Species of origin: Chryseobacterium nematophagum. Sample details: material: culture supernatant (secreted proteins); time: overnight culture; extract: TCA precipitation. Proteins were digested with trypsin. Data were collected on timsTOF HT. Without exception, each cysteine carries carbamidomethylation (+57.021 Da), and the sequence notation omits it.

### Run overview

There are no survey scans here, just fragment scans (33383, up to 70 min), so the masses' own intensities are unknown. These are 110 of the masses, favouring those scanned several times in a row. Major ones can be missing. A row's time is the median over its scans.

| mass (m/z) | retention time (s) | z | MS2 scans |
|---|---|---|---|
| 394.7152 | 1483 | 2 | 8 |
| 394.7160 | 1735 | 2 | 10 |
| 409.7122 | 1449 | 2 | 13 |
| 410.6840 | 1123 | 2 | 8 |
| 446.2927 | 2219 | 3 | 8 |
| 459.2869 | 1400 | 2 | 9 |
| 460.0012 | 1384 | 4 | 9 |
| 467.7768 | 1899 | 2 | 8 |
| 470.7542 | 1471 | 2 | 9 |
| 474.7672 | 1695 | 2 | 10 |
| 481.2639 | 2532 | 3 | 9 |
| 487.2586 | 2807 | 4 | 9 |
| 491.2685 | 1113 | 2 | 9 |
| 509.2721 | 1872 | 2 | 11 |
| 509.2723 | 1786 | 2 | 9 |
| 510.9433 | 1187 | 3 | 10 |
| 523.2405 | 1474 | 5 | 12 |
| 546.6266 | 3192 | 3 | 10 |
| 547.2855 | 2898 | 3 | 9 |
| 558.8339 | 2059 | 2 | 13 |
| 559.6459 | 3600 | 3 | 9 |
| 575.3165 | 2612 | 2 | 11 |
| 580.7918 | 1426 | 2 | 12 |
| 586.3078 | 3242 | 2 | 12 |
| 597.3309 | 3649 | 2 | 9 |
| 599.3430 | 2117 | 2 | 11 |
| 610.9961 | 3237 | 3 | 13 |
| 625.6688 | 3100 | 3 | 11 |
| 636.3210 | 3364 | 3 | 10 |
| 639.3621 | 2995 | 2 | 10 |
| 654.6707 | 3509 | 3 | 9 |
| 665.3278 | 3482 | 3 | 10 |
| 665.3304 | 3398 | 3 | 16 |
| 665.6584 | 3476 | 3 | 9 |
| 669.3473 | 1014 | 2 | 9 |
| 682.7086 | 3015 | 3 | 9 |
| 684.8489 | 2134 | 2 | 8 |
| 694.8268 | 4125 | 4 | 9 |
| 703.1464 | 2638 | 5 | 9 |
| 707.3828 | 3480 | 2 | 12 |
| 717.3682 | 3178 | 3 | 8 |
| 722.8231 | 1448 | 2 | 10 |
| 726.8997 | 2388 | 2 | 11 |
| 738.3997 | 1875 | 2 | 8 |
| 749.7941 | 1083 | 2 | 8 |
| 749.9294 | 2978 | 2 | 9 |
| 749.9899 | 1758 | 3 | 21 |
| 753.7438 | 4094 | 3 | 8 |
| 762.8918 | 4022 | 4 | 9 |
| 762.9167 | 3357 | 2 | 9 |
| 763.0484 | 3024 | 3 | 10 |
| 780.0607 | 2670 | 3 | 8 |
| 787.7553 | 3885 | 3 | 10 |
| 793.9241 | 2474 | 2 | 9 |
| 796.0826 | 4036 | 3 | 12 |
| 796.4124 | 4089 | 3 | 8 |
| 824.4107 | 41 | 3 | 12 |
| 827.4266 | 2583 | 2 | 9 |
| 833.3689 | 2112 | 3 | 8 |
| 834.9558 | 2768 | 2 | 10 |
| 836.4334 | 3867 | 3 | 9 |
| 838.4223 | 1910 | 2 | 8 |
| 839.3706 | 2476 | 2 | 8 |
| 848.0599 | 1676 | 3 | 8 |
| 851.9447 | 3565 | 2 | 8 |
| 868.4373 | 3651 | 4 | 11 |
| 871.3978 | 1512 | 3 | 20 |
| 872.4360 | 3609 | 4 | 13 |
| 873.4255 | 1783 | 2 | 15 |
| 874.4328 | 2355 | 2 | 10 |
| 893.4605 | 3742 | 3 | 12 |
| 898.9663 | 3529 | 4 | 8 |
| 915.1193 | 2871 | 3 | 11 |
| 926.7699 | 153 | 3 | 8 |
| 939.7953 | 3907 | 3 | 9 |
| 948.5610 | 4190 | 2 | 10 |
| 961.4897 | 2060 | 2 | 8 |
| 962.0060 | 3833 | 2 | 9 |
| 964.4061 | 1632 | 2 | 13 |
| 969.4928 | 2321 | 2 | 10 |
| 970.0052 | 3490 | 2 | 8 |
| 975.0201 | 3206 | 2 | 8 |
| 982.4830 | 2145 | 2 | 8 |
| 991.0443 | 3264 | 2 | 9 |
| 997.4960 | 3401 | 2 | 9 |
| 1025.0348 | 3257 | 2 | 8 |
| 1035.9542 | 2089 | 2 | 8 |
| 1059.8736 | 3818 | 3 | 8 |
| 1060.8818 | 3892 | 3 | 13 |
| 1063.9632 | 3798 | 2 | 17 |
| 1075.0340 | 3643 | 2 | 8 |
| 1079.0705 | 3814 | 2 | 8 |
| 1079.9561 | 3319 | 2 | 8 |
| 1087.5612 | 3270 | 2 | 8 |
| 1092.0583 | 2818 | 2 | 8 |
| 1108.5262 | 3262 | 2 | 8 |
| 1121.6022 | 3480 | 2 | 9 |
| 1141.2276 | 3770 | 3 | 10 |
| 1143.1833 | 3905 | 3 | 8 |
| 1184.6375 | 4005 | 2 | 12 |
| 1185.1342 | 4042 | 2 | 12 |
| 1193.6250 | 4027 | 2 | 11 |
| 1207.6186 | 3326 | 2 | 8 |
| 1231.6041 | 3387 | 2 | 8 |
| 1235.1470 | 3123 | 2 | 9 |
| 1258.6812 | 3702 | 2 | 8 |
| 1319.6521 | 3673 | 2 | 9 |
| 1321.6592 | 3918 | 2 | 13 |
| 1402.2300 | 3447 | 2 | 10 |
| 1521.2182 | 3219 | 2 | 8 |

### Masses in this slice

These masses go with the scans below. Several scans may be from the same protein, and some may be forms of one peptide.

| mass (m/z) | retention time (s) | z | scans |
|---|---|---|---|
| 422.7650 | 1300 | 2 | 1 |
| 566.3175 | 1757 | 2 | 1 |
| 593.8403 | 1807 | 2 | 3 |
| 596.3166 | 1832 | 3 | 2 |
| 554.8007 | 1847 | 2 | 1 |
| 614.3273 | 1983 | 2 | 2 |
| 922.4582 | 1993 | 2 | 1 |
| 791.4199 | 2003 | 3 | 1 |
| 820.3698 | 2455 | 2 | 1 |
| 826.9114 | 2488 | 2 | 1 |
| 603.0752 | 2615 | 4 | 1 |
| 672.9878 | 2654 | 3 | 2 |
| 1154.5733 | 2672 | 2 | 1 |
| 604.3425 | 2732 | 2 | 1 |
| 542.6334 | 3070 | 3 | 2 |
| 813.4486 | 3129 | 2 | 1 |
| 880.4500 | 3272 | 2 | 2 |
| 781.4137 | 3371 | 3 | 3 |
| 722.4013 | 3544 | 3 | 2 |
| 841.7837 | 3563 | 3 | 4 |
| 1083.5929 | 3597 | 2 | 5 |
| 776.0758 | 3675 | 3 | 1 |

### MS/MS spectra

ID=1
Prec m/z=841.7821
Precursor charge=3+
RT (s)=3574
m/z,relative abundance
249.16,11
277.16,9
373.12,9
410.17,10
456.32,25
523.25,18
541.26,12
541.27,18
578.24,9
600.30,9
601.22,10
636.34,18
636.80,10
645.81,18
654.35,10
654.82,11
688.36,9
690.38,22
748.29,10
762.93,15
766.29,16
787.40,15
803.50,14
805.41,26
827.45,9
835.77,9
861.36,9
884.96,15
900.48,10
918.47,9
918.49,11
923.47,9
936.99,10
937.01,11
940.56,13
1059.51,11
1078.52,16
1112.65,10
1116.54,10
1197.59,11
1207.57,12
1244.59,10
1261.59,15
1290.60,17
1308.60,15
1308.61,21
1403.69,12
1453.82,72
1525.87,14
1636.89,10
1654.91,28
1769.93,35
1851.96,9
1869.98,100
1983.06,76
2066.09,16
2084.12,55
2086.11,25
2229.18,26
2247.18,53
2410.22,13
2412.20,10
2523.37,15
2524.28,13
Best hit: IYYTLTDEAPMLATHSFLPIVK
Posterior probability: 99%
What each peak is:
1869.98	y17
1983.06	y18
1453.82	y13
2084.12	y19
2247.18	y20
2229.18	y20-H2O
456.32	y4
523.25	b4-H2O
636.34	b5-H2O
541.27	b4
2066.09	y19-H2O
884.96	y16++
762.93	y14++
803.50	y7
2410.22	y21
940.56	y8
249.16	a2
1636.89	y15-NH3
654.35	b5
1112.65	y10
827.45	y15++
835.77	precursor-H2O+++
1851.96	y17-H2O
277.16	b2

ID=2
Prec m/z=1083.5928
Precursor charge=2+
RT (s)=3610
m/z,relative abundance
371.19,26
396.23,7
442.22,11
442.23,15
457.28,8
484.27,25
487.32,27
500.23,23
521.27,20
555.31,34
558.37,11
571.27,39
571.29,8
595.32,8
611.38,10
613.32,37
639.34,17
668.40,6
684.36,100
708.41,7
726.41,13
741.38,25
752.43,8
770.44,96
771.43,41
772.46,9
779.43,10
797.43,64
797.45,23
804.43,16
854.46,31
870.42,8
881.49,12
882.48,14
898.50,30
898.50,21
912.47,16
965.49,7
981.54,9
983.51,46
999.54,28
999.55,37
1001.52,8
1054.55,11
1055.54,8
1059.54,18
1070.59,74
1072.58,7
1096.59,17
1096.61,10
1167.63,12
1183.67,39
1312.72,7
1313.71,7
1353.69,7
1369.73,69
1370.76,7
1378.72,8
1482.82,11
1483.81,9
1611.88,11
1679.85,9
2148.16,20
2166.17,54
Best hit: IADALAELGQ(+0.98)LATQPDANIIK
Posterior probability: 99%
What each peak is:
684.36	b7
770.44	y7
1070.59	y10
1369.73	y13
797.43	b8
2166.17	precursor
983.51	b10
1183.67	y11
555.31	b6
854.46	b9
898.50	y17++
999.54	y9
487.32	y4
371.19	b4
484.27	b5
898.50	y8
1096.59	b11
1167.63	b12
881.49	y8-NH3
1611.88	y15
1482.82	y14
558.37	y5
779.43	b8-H2O
981.54	y9-H2O
1679.85	b17
1378.72	b14-H2O
752.43	y7-H2O
1312.72	y12
965.49	b10-H2O

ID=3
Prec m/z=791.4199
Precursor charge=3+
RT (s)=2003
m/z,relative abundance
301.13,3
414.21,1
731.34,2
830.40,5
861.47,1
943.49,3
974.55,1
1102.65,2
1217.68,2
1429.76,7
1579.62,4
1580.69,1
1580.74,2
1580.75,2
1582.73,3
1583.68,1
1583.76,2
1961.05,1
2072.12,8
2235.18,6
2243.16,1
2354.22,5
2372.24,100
Best hit: HYITSEVLPDDKIEKIEQSK
Posterior probability: 99%
What each peak is:
2372.24	precursor
2072.12	y18
1429.76	y12
2235.18	y19
830.40	b7
943.49	b8
301.13	b2
1217.68	y10
731.34	b6
1102.65	y9
414.21	b3
861.47	y7
974.55	y8

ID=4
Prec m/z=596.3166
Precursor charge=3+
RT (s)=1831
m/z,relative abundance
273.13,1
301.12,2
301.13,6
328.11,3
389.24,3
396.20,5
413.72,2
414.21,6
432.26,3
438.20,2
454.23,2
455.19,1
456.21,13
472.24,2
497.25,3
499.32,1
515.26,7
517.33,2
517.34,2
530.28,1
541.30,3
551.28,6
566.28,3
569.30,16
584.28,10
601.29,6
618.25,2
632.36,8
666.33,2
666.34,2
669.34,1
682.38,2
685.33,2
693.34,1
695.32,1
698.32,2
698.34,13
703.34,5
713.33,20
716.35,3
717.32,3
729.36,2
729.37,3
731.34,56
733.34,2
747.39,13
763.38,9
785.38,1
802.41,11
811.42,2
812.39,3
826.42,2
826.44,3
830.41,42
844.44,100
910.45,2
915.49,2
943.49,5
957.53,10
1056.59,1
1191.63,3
Compared with scan 3, this peptide measures about 585.31 Da lighter. The peaks in common include scan 3's b2, b3, b6, b7 and b8. Moved by the same mass: that scan's y8 to 389.24 (y3 here), y9 to 517.34 (y4 here), y10 to 632.36 (y5 here), y12 to 844.44 (y7 here).
Best hit: HYITSEVLPDDKIEK
Posterior probability: 99%
What each peak is:
844.44	y7
731.34	b6
830.41	b7
713.33	b6-H2O
569.30	internal PDDKI
456.21	internal PDDK
747.39	y6
698.34	internal PDDKIE
802.41	a7
957.53	y8
584.28	b5-H2O
632.36	y5
515.26	b4
414.21	b3
301.13	b2
703.34	a6
943.49	b8
396.20	b3-H2O
812.39	b7-H2O
497.25	b4-H2O
826.44	y7-H2O
328.11	internal PDD
389.24	y3
729.37	y6-H2O
517.34	y4
915.49	a8
413.72	y7-H2O++
472.24	b8++
499.32	y4-H2O
273.13	a2
1056.59	y9

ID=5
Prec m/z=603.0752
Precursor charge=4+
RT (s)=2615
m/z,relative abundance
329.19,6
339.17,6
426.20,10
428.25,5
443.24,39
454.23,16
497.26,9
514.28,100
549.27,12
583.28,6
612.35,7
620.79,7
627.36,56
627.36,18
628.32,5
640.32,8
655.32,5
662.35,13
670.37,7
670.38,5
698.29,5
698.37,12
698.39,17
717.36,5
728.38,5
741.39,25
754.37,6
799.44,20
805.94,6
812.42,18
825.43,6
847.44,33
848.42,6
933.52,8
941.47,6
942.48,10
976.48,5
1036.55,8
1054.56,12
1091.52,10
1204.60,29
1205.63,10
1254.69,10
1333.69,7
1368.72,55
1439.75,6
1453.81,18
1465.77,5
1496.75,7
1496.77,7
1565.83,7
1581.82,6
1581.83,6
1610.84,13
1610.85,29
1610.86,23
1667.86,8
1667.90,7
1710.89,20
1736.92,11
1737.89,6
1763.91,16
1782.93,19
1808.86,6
Best hit: IKGNAQEAEIKADIETALANGPR
Posterior probability: 99%
What each peak is:
514.28	y5
627.36	y6
1368.72	b13
443.24	y4
847.44	b16-H2O++
741.39	b7
799.44	y8
1782.93	b17
812.42	b8
698.39	y7
1610.84	b15
1054.56	b10
426.20	y4-NH3
1036.55	b10-H2O
612.35	b6
805.94	b15++
941.47	b9
329.19	y3

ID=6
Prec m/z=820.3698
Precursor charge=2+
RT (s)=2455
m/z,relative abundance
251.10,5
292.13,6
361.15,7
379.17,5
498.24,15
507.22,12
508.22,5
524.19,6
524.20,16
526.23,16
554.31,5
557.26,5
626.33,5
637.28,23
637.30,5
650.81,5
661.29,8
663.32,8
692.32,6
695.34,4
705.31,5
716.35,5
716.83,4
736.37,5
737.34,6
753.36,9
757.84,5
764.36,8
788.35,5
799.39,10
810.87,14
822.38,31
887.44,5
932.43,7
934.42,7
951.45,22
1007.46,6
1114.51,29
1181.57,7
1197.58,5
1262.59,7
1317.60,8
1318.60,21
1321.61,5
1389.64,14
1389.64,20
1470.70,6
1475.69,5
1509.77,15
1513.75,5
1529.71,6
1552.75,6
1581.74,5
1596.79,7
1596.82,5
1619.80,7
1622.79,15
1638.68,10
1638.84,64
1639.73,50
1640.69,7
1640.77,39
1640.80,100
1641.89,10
Best hit: SYAGFYQSVIDDM(+15.99)K
Posterior probability: 99%
What each peak is:
1639.73	precursor
1114.51	y9
637.28	y5
951.45	y8
1318.60	y11
524.20	y4
526.23	b5
498.24	a5
1389.64	y12
361.15	b4-H2O
934.42	y8-NH3
508.22	b5-H2O
1197.58	y10-CH4SO

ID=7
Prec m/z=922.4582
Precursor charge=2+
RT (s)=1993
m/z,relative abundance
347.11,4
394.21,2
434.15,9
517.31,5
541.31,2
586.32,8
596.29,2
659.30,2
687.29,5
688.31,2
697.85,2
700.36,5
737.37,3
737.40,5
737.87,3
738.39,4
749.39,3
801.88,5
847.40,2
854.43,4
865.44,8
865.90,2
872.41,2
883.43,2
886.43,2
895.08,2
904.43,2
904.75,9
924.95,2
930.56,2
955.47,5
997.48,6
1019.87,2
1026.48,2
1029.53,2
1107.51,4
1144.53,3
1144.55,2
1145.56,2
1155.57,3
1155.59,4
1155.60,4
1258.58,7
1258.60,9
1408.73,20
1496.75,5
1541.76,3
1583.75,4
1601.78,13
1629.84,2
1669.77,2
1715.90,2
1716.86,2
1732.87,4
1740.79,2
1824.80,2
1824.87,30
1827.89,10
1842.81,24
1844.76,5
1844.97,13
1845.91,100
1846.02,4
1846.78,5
Best hit: IEQSKNFMEGYQTLR
Posterior probability: 99%
What each peak is:
1601.78	y13
586.32	b5
1258.58	y10
997.48	y8
517.31	y4
737.40	y6
700.36	b6
1583.75	y13-H2O
1107.51	b9
737.37	y12++
1145.56	y9 iso1
1144.55	y9
865.90	y14++
1669.77	b14

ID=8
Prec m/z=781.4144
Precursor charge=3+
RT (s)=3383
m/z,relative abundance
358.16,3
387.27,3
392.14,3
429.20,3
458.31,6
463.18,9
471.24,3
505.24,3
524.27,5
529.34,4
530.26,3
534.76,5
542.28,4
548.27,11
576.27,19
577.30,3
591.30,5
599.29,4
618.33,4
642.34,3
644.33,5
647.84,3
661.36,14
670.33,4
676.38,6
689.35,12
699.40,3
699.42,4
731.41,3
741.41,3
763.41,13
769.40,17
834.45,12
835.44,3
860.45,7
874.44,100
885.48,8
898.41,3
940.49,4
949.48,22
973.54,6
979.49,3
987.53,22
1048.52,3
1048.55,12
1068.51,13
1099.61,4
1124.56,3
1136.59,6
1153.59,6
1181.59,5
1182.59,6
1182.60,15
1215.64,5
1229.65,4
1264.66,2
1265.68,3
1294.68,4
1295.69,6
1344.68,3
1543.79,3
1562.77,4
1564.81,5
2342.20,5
Best hit: GITNFHVPSDIIVDASM(+15.99)AALVR
Posterior probability: 99%
What each peak is:
949.48	y9
769.40	b7
763.41	y7
1068.51	b10
1048.55	y10
834.45	y8
885.48	y9-CH4SO
676.38	y6
1153.59	a11
458.31	y4
1182.59	b11 iso1
2342.20	precursor
1181.59	b11
534.76	b10++
591.30	b11++
1562.77	b15-NH3
670.33	b6
529.34	y5
1294.68	b12
387.27	y3
647.84	b12++
741.41	a7
Looks chimeric with: IDAQYLELIGDWK [z=2] - y4 505.24, y5 618.33, y6 731.41, y7 860.45, y8 973.54, y9 1136.59

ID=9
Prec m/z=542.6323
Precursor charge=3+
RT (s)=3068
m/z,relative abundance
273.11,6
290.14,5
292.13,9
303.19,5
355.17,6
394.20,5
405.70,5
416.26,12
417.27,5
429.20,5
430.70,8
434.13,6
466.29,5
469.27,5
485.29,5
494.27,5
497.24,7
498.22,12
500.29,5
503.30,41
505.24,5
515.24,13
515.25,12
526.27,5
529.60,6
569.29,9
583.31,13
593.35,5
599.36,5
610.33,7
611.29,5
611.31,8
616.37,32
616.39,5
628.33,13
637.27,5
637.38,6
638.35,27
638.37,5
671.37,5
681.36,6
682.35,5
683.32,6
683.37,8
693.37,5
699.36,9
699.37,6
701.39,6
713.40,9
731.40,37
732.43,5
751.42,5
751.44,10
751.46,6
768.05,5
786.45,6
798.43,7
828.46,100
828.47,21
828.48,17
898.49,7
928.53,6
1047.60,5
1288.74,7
Best hit: SANIEIAVPDISLAGR
Posterior probability: 99%
What each peak is:
828.46	y8
503.30	y5
731.40	y7
616.37	y6
628.33	b6
515.25	b5
416.26	y4
498.22	b5-NH3
713.40	y7-H2O
699.36	b7
611.31	b6-NH3
610.33	b6-H2O
798.43	b8
497.24	b5-H2O
681.36	b7-H2O
485.29	y5-H2O
599.36	y6-NH3
682.35	b7-NH3
671.37	a7

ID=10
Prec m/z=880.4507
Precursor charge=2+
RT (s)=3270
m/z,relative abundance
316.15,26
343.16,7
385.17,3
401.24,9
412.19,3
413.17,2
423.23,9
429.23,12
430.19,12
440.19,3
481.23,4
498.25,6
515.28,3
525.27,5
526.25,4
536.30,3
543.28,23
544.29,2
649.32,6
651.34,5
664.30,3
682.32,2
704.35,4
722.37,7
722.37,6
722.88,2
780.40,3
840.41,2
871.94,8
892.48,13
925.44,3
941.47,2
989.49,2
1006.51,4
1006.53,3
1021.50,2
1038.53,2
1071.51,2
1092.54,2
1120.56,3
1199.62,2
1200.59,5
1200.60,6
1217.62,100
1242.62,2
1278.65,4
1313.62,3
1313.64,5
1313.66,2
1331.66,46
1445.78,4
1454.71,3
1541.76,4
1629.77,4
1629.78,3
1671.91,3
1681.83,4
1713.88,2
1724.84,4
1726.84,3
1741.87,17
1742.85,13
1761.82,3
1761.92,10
Best hit: SLDINPNNGLADLFEK
Posterior probability: 99%
What each peak is:
1217.62	y11
1331.66	y12
316.15	b3
543.28	b5
892.48	y8
429.23	b4
401.24	a4
423.23	y3
871.94	precursor-NH3++
343.16	internal DIN
722.37	y6
525.27	b5-H2O
1313.64	y12-H2O
1200.59	y11-NH3
651.34	y5
1006.51	y9
526.25	b5-NH3
704.35	y6-H2O
1541.76	y14-H2O
780.40	y14++
925.44	b9
515.28	a5
536.30	y4
1120.56	y10
440.19	internal NPNN
1021.50	b10-NH3
989.49	y9-NH3
722.88	y13++
1199.62	y11-H2O
1038.53	b10
1092.54	b11-NH3

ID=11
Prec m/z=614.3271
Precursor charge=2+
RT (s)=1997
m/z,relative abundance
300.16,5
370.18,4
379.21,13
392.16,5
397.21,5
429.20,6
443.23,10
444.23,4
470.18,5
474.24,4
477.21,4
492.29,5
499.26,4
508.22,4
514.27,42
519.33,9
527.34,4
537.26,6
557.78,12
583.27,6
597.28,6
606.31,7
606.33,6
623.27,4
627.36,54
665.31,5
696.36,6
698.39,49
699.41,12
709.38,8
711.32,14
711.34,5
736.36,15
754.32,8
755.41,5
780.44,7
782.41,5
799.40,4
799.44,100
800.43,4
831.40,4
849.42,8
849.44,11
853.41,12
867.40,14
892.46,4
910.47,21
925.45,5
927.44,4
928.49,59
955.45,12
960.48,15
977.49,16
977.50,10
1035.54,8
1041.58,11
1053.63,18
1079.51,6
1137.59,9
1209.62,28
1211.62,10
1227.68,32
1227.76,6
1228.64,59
Against scan 5, the neutral mass is about 1181.63 Da lighter. Shared peaks include scan 5's y4, y5, y6, y7 and y8. Shifted by that mass: that scan's b15 to 429.20 (b4 here).
Best hit: ADIETALANGPR
Posterior probability: 99%
What each peak is:
799.44	y8
928.49	y9
627.36	y6
698.39	y7
514.27	y5
910.47	y9-H2O
1041.58	y10
443.23	y4
429.20	b4
696.36	b7-H2O
300.16	b3
782.41	y8-NH3

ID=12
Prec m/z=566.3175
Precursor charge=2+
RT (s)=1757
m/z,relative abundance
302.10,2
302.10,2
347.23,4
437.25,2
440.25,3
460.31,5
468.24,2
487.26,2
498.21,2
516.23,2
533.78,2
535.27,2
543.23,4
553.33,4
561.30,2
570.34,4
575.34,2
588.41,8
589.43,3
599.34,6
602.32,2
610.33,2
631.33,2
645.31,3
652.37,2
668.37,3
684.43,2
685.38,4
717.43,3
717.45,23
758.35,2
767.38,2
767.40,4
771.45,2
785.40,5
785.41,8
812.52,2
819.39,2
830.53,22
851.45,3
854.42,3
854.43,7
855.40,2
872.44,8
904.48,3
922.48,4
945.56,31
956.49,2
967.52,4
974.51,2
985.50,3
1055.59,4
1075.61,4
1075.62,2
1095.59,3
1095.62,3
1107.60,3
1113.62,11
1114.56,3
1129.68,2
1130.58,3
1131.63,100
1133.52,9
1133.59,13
Best hit: GEDLEKLSIK
Posterior probability: 99%
What each peak is:
1131.63	precursor
945.56	y8
717.45	y6
830.53	y7
588.41	y5
872.44	b8
460.31	y4
785.40	b7
347.23	y3
967.52	b9-H2O
767.40	b7-H2O
854.42	b8-H2O
812.52	y7-H2O
855.40	b8-NH3
302.10	b3

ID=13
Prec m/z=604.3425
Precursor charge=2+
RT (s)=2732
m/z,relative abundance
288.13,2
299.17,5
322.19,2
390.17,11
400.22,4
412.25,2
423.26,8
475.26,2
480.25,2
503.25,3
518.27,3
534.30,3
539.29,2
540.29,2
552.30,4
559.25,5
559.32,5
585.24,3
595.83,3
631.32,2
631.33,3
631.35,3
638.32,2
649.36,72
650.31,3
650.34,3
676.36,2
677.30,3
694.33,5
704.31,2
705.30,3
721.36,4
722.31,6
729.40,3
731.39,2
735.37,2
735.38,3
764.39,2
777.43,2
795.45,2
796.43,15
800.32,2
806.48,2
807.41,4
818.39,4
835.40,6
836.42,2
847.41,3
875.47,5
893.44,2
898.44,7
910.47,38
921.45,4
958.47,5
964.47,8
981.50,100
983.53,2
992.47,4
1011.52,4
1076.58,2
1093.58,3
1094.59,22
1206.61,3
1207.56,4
Best hit: ILANFPEYLK
Posterior probability: 99%
What each peak is:
981.50	y8
649.36	y5
910.47	y7
1094.59	y9
796.43	y6
390.17	internal PEY
423.26	y3
964.47	y8-NH3
299.17	internal LAN
559.32	b5
552.30	y4
503.25	internal PEYL
631.35	y5-H2O
534.30	y4-H2O
595.83	precursor-NH3++
412.25	b4
893.44	y7-NH3
539.29	y9-NH3++
1076.58	y9-H2O

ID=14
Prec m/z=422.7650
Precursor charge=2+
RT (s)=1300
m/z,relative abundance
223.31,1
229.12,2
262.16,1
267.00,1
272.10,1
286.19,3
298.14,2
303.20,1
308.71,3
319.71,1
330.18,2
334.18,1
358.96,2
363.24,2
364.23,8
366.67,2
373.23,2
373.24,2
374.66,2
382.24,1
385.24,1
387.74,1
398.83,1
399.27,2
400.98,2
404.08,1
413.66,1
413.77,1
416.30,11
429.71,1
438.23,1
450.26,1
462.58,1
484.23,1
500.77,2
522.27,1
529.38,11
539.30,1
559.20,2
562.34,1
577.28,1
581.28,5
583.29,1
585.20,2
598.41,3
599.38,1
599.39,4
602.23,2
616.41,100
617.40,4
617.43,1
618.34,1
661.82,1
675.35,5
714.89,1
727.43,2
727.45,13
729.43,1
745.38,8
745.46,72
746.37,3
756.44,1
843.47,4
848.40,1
Best hit: VESLLKR
Posterior probability: 99%
What each peak is:
616.41	y5
745.46	y6
727.45	y6-H2O
529.38	y4
416.30	y3
364.23	y6-H2O++
599.39	y5-NH3
286.19	y2-NH3
598.41	y5-H2O
308.71	y5++
229.12	b2
399.27	y3-NH3
373.23	y6++
298.14	b3-H2O
413.77	precursor-H2O++

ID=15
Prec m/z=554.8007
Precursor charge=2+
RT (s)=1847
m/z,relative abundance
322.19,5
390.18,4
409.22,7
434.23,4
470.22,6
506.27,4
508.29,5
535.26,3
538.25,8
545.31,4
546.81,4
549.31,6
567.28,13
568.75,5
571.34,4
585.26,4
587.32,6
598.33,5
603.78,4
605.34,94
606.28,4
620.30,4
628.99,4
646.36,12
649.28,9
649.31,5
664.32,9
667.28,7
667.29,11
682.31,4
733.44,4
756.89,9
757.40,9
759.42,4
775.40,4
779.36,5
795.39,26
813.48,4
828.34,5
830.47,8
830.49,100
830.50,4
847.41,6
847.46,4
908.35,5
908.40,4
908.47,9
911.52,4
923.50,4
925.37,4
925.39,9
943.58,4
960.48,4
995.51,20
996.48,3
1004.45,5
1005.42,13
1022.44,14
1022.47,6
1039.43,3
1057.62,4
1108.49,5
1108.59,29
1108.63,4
Best hit: LSIKEFEDK
Posterior probability: 90%
What each peak is:
1108.59	precursor
795.39	y6
995.51	y8
667.29	y5
908.47	y7
649.28	y5-H2O
538.25	y4
571.34	b5
847.46	b7

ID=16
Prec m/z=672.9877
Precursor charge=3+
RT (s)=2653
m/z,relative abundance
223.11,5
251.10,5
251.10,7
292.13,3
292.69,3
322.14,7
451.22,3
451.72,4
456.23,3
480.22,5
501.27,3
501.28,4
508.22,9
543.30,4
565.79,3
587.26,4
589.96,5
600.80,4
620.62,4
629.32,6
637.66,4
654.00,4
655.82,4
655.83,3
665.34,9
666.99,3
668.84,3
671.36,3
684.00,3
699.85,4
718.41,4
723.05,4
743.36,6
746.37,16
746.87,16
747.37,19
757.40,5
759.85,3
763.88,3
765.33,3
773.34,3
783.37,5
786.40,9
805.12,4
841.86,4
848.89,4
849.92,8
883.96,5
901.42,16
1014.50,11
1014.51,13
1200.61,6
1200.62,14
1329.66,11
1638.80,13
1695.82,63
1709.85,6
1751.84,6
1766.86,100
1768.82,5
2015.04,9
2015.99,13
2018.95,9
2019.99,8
Compared with scan 6, the neutral mass is about 377.22 Da heavier. Moved by the same mass: scan 6's y4 to 901.42 (y8 here), y5 to 1014.50 (y9 here), y11 to 1695.82 (y15 here), y12 to 1766.86 (y16 here).
Best hit: SYAGFYQSVIDDMKAHGK
Posterior probability: 99%
What each peak is:
1766.86	y16
1695.82	y15
901.42	y8
746.37	y13++
1638.80	y14
1014.50	y9
508.22	b5-H2O
786.40	y7
322.14	b3
251.10	b2
1200.61	y11
223.11	a2
600.80	y11++
451.72	y8++ iso1
292.13	internal YQ
451.22	y8++
666.99	precursor-H2O+++
655.83	y12-H2O++
671.36	y6

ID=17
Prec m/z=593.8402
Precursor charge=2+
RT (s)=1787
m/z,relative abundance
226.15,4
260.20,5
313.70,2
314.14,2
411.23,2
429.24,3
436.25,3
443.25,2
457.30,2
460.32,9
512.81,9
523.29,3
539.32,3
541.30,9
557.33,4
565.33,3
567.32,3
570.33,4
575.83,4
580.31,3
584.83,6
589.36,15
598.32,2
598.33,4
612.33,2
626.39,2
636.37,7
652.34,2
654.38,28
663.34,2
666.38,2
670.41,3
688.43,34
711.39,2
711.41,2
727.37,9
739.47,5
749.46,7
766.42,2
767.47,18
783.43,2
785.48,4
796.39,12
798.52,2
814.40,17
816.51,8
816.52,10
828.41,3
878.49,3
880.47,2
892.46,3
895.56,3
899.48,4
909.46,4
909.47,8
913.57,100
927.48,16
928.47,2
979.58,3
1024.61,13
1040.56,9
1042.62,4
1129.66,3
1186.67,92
Best hit: GSEPKVESLLK
Posterior probability: 99%
What each peak is:
913.57	y8
1186.67	precursor
688.43	y6
654.38	internal PKVESL
814.40	b8
927.48	b9
589.36	y5
1024.61	y9-H2O
796.39	b8-H2O
816.52	y7
512.81	y9-H2O++
541.30	internal PKVES
727.37	b7
460.32	y4
1040.56	b10
909.47	b9-H2O
584.83	precursor-H2O++
260.20	y2
1042.62	y9
899.48	a9
565.33	y10++
580.31	b6-H2O
429.24	internal VESL
1129.66	y10
670.41	y6-H2O
895.56	y8-H2O
598.32	b6
798.52	y7-H2O
314.14	internal SEP
443.25	internal ESLL

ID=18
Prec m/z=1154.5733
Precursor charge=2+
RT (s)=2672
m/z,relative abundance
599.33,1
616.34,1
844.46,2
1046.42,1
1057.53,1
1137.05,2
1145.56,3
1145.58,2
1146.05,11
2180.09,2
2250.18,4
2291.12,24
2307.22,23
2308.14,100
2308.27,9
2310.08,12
Best hit: QLGFGILDMNYHTKGEDLEK
Posterior probability: 60%
Other possibilities: none of these - 40%
What each peak is:
2308.14	precursor
1146.05	precursor-NH3++
1145.56	precursor-H2O++
2180.09	y19
844.46	b8
599.33	b6-NH3
616.34	b6

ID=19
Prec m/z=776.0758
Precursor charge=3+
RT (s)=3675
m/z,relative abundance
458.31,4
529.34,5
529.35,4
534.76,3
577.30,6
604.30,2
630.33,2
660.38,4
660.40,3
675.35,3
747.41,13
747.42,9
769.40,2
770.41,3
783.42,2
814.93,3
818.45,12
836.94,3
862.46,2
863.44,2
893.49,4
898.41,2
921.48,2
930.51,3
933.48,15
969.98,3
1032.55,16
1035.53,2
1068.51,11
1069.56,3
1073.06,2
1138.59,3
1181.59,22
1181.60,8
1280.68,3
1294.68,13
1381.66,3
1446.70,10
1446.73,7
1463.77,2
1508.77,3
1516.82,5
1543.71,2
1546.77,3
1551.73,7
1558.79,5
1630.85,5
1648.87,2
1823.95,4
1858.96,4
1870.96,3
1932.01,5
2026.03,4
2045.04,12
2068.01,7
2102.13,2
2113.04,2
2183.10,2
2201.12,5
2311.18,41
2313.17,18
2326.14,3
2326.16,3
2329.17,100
Compared with scan 8, this peptide measures about 16.02 Da lighter. The peaks in common include that scan's b7, b10, b10++, b11, b12, y4 and y5. Shifted by that mass: scan 8's y7 to 747.41, y9 to 933.48, y10 to 1032.55.
Best hit: GITNFHVPSDIIVDASMAALVR
Posterior probability: 90%
What each peak is:
1181.59	b11
1032.55	y10
933.48	y9
747.41	y7
1294.68	b12
818.45	y8
1068.51	b10
529.34	y5
458.31	y4
660.38	y6
534.76	b10++
1508.77	b14
1069.56	y20-H2O++
770.41	precursor-NH3+++
769.40	b7
Looks chimeric with: QGVDADINGLRQVLDNLTMEK [z=3] - y13 1516.82, y14 1630.85, y16 1858.96, y18 2045.04, y20 2201.12

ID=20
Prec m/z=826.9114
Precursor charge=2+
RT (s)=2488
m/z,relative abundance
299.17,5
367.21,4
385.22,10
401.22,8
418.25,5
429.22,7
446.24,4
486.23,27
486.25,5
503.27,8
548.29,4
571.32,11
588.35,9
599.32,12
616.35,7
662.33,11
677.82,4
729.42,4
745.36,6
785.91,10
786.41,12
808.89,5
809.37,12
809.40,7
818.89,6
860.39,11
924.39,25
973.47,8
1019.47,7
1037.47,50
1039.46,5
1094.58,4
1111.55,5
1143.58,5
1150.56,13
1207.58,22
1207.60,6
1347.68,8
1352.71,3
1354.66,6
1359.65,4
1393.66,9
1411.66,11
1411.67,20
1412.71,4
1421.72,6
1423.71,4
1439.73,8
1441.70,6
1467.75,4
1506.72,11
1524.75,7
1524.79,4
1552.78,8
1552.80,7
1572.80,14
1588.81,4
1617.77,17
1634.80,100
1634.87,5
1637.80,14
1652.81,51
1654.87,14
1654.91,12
Best hit: QLGFGILDM(+15.99)NYHTK
Posterior probability: 99%
What each peak is:
1652.81	precursor
1037.47	y8
486.23	b5-NH3
924.39	y7
1207.58	y10
1411.67	y12
1150.56	y9
599.32	b6-NH3
809.37	y6
1506.72	b13
662.33	y5
385.22	y3
1393.66	y12-H2O
588.35	a6
1347.68	y12-CH4SO
503.27	b5
973.47	b9-H2O
616.35	b6
429.22	b4-NH3
1524.75	y13
1019.47	y8-H2O
1354.66	y11
1143.58	y10-CH4SO
418.25	a4
299.17	b3
446.24	b4
729.42	b7
548.29	y4
677.82	y11++
367.21	y3-H2O

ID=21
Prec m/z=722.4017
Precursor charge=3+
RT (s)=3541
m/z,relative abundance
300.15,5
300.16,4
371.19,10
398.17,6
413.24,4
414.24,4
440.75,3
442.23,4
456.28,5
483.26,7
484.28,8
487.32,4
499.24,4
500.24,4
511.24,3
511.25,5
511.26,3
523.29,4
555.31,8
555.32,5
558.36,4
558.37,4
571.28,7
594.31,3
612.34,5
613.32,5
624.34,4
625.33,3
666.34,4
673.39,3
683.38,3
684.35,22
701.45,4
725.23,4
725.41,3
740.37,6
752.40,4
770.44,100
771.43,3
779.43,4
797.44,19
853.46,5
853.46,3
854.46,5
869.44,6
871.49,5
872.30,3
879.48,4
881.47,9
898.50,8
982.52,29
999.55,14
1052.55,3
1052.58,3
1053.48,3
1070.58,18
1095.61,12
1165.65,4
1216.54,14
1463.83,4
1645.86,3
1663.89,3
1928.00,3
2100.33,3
Against scan 2, this peptide measures about 0.99 Da lighter. Shared peaks include that scan's b8, b9, y4, y5, y7, y8, y9 and y10. Shifted by that mass: that scan's b10 to 982.52, b11 to 1095.61.
Best hit: IADALAELGQLATQPDANIIK
Posterior probability: 99%
What each peak is:
770.44	y7
982.52	b10
684.35	b7
797.44	b8
1070.58	y10
999.55	y9
1095.61	b11
371.19	b4
881.47	y8-NH3
484.28	b5
898.50	y8
555.31	b6
398.17	internal PDAN
854.46	b9
511.25	internal PDANI
456.28	a5
300.16	b3
1165.65	y11-H2O
666.34	b7-H2O
558.36	y5
779.43	b8-H2O
487.32	y4
1463.83	y14-H2O
673.39	y6
440.75	y8-H2O++
1663.89	y16-H2O
1052.58	y10-H2O

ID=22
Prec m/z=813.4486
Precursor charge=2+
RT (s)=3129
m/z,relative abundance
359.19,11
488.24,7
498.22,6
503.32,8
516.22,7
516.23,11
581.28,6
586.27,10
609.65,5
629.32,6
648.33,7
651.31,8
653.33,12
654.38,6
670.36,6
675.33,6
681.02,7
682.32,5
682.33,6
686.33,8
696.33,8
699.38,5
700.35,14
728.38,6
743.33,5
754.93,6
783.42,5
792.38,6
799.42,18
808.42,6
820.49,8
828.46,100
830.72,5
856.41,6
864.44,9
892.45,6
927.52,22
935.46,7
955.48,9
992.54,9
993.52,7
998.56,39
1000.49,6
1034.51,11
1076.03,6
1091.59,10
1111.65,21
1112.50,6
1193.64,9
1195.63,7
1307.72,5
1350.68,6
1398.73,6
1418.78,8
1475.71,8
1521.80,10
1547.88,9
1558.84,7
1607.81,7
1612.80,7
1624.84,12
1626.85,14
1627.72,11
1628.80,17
Best hit: SANIEIAVPDISLAGR
Posterior probability: 90%
What each peak is:
828.46	y8
998.56	y10
927.52	y9
1111.65	y11
1521.80	y15-NH3
498.22	b5-NH3
682.33	b7-NH3
699.38	b7

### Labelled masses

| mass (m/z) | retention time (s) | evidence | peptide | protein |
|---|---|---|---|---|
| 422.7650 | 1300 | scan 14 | VESLLKR | oligopeptidase A (A0A3M7LB48) |
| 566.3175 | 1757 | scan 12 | GEDLEKLSIK | oligopeptidase A (A0A3M7LB48) |
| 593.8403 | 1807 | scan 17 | GSEPKVESLLK | oligopeptidase A (A0A3M7LB48) |
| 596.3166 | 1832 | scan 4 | HYITSEVLPDDKIEK | oligopeptidase A (A0A3M7LB48) |
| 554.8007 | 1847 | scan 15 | LSIKEFEDK | oligopeptidase A (A0A3M7LB48) |
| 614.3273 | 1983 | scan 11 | ADIETALANGPR | Isocitrate dehydrogenase [NADP] (A0A3M7LB53) |
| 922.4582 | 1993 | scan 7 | IEQSKNFMEGYQTLR | oligopeptidase A (A0A3M7LB48) |
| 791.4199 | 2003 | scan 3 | HYITSEVLPDDKIEKIEQSK | oligopeptidase A (A0A3M7LB48) |
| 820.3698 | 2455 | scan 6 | SYAGFYQSVIDDM(+15.99)K | Isocitrate dehydrogenase [NADP] (A0A3M7LB53) |
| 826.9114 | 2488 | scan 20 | QLGFGILDM(+15.99)NYHTK | oligopeptidase A (A0A3M7LB48) |
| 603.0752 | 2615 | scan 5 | IKGNAQEAEIKADIETALANGPR | Isocitrate dehydrogenase [NADP] (A0A3M7LB53) |
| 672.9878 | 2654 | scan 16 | SYAGFYQSVIDDMKAHGK | Isocitrate dehydrogenase [NADP] (A0A3M7LB53) |
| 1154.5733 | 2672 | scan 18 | QLGFGILDMNYHTKGEDLEK (uncertain) | oligopeptidase A (A0A3M7LB48), if the peptide is right |
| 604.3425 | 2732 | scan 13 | ILANFPEYLK | Isocitrate dehydrogenase [NADP] (A0A3M7LB53) |
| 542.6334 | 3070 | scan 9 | SANIEIAVPDISLAGR | Isocitrate dehydrogenase [NADP] (A0A3M7LB53) |
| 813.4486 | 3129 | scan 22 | SANIEIAVPDISLAGR | Isocitrate dehydrogenase [NADP] (A0A3M7LB53) |
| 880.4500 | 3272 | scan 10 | SLDINPNNGLADLFEK | Isocitrate dehydrogenase [NADP] (A0A3M7LB53) |
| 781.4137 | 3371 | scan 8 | GITNFHVPSDIIVDASM(+15.99)AALVR | Isocitrate dehydrogenase [NADP] (A0A3M7LB53) |
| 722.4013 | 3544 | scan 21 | IADALAELGQLATQPDANIIK | Isocitrate dehydrogenase [NADP] (A0A3M7LB53) |
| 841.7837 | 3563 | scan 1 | IYYTLTDEAPMLATHSFLPIVK | Isocitrate dehydrogenase [NADP] (A0A3M7LB53) |
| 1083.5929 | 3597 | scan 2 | IADALAELGQ(+0.98)LATQPDANIIK | Isocitrate dehydrogenase [NADP] (A0A3M7LB53) |
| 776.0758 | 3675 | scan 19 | GITNFHVPSDIIVDASMAALVR | Isocitrate dehydrogenase [NADP] (A0A3M7LB53) |

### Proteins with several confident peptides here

- Scans 1, 2, 5, 6, 8, 9, 10, 11, 13, 16, 19, 21 and 22: 10 peptides of Isocitrate dehydrogenase [NADP] (D1632_09180, A0A3M7LB53). These scans cover residues 7-28, 33-58, 63-83, 289-327, 336-357 and 380-397 of its 739 residues.
- Scans 3, 4, 7, 12, 14, 15, 17 and 20: 8 peptides of oligopeptidase A (D1632_06340, A0A3M7LB48). These scans cover residues 516-574 and 658-669 of its 672 residues. Scan 18 may belong here too.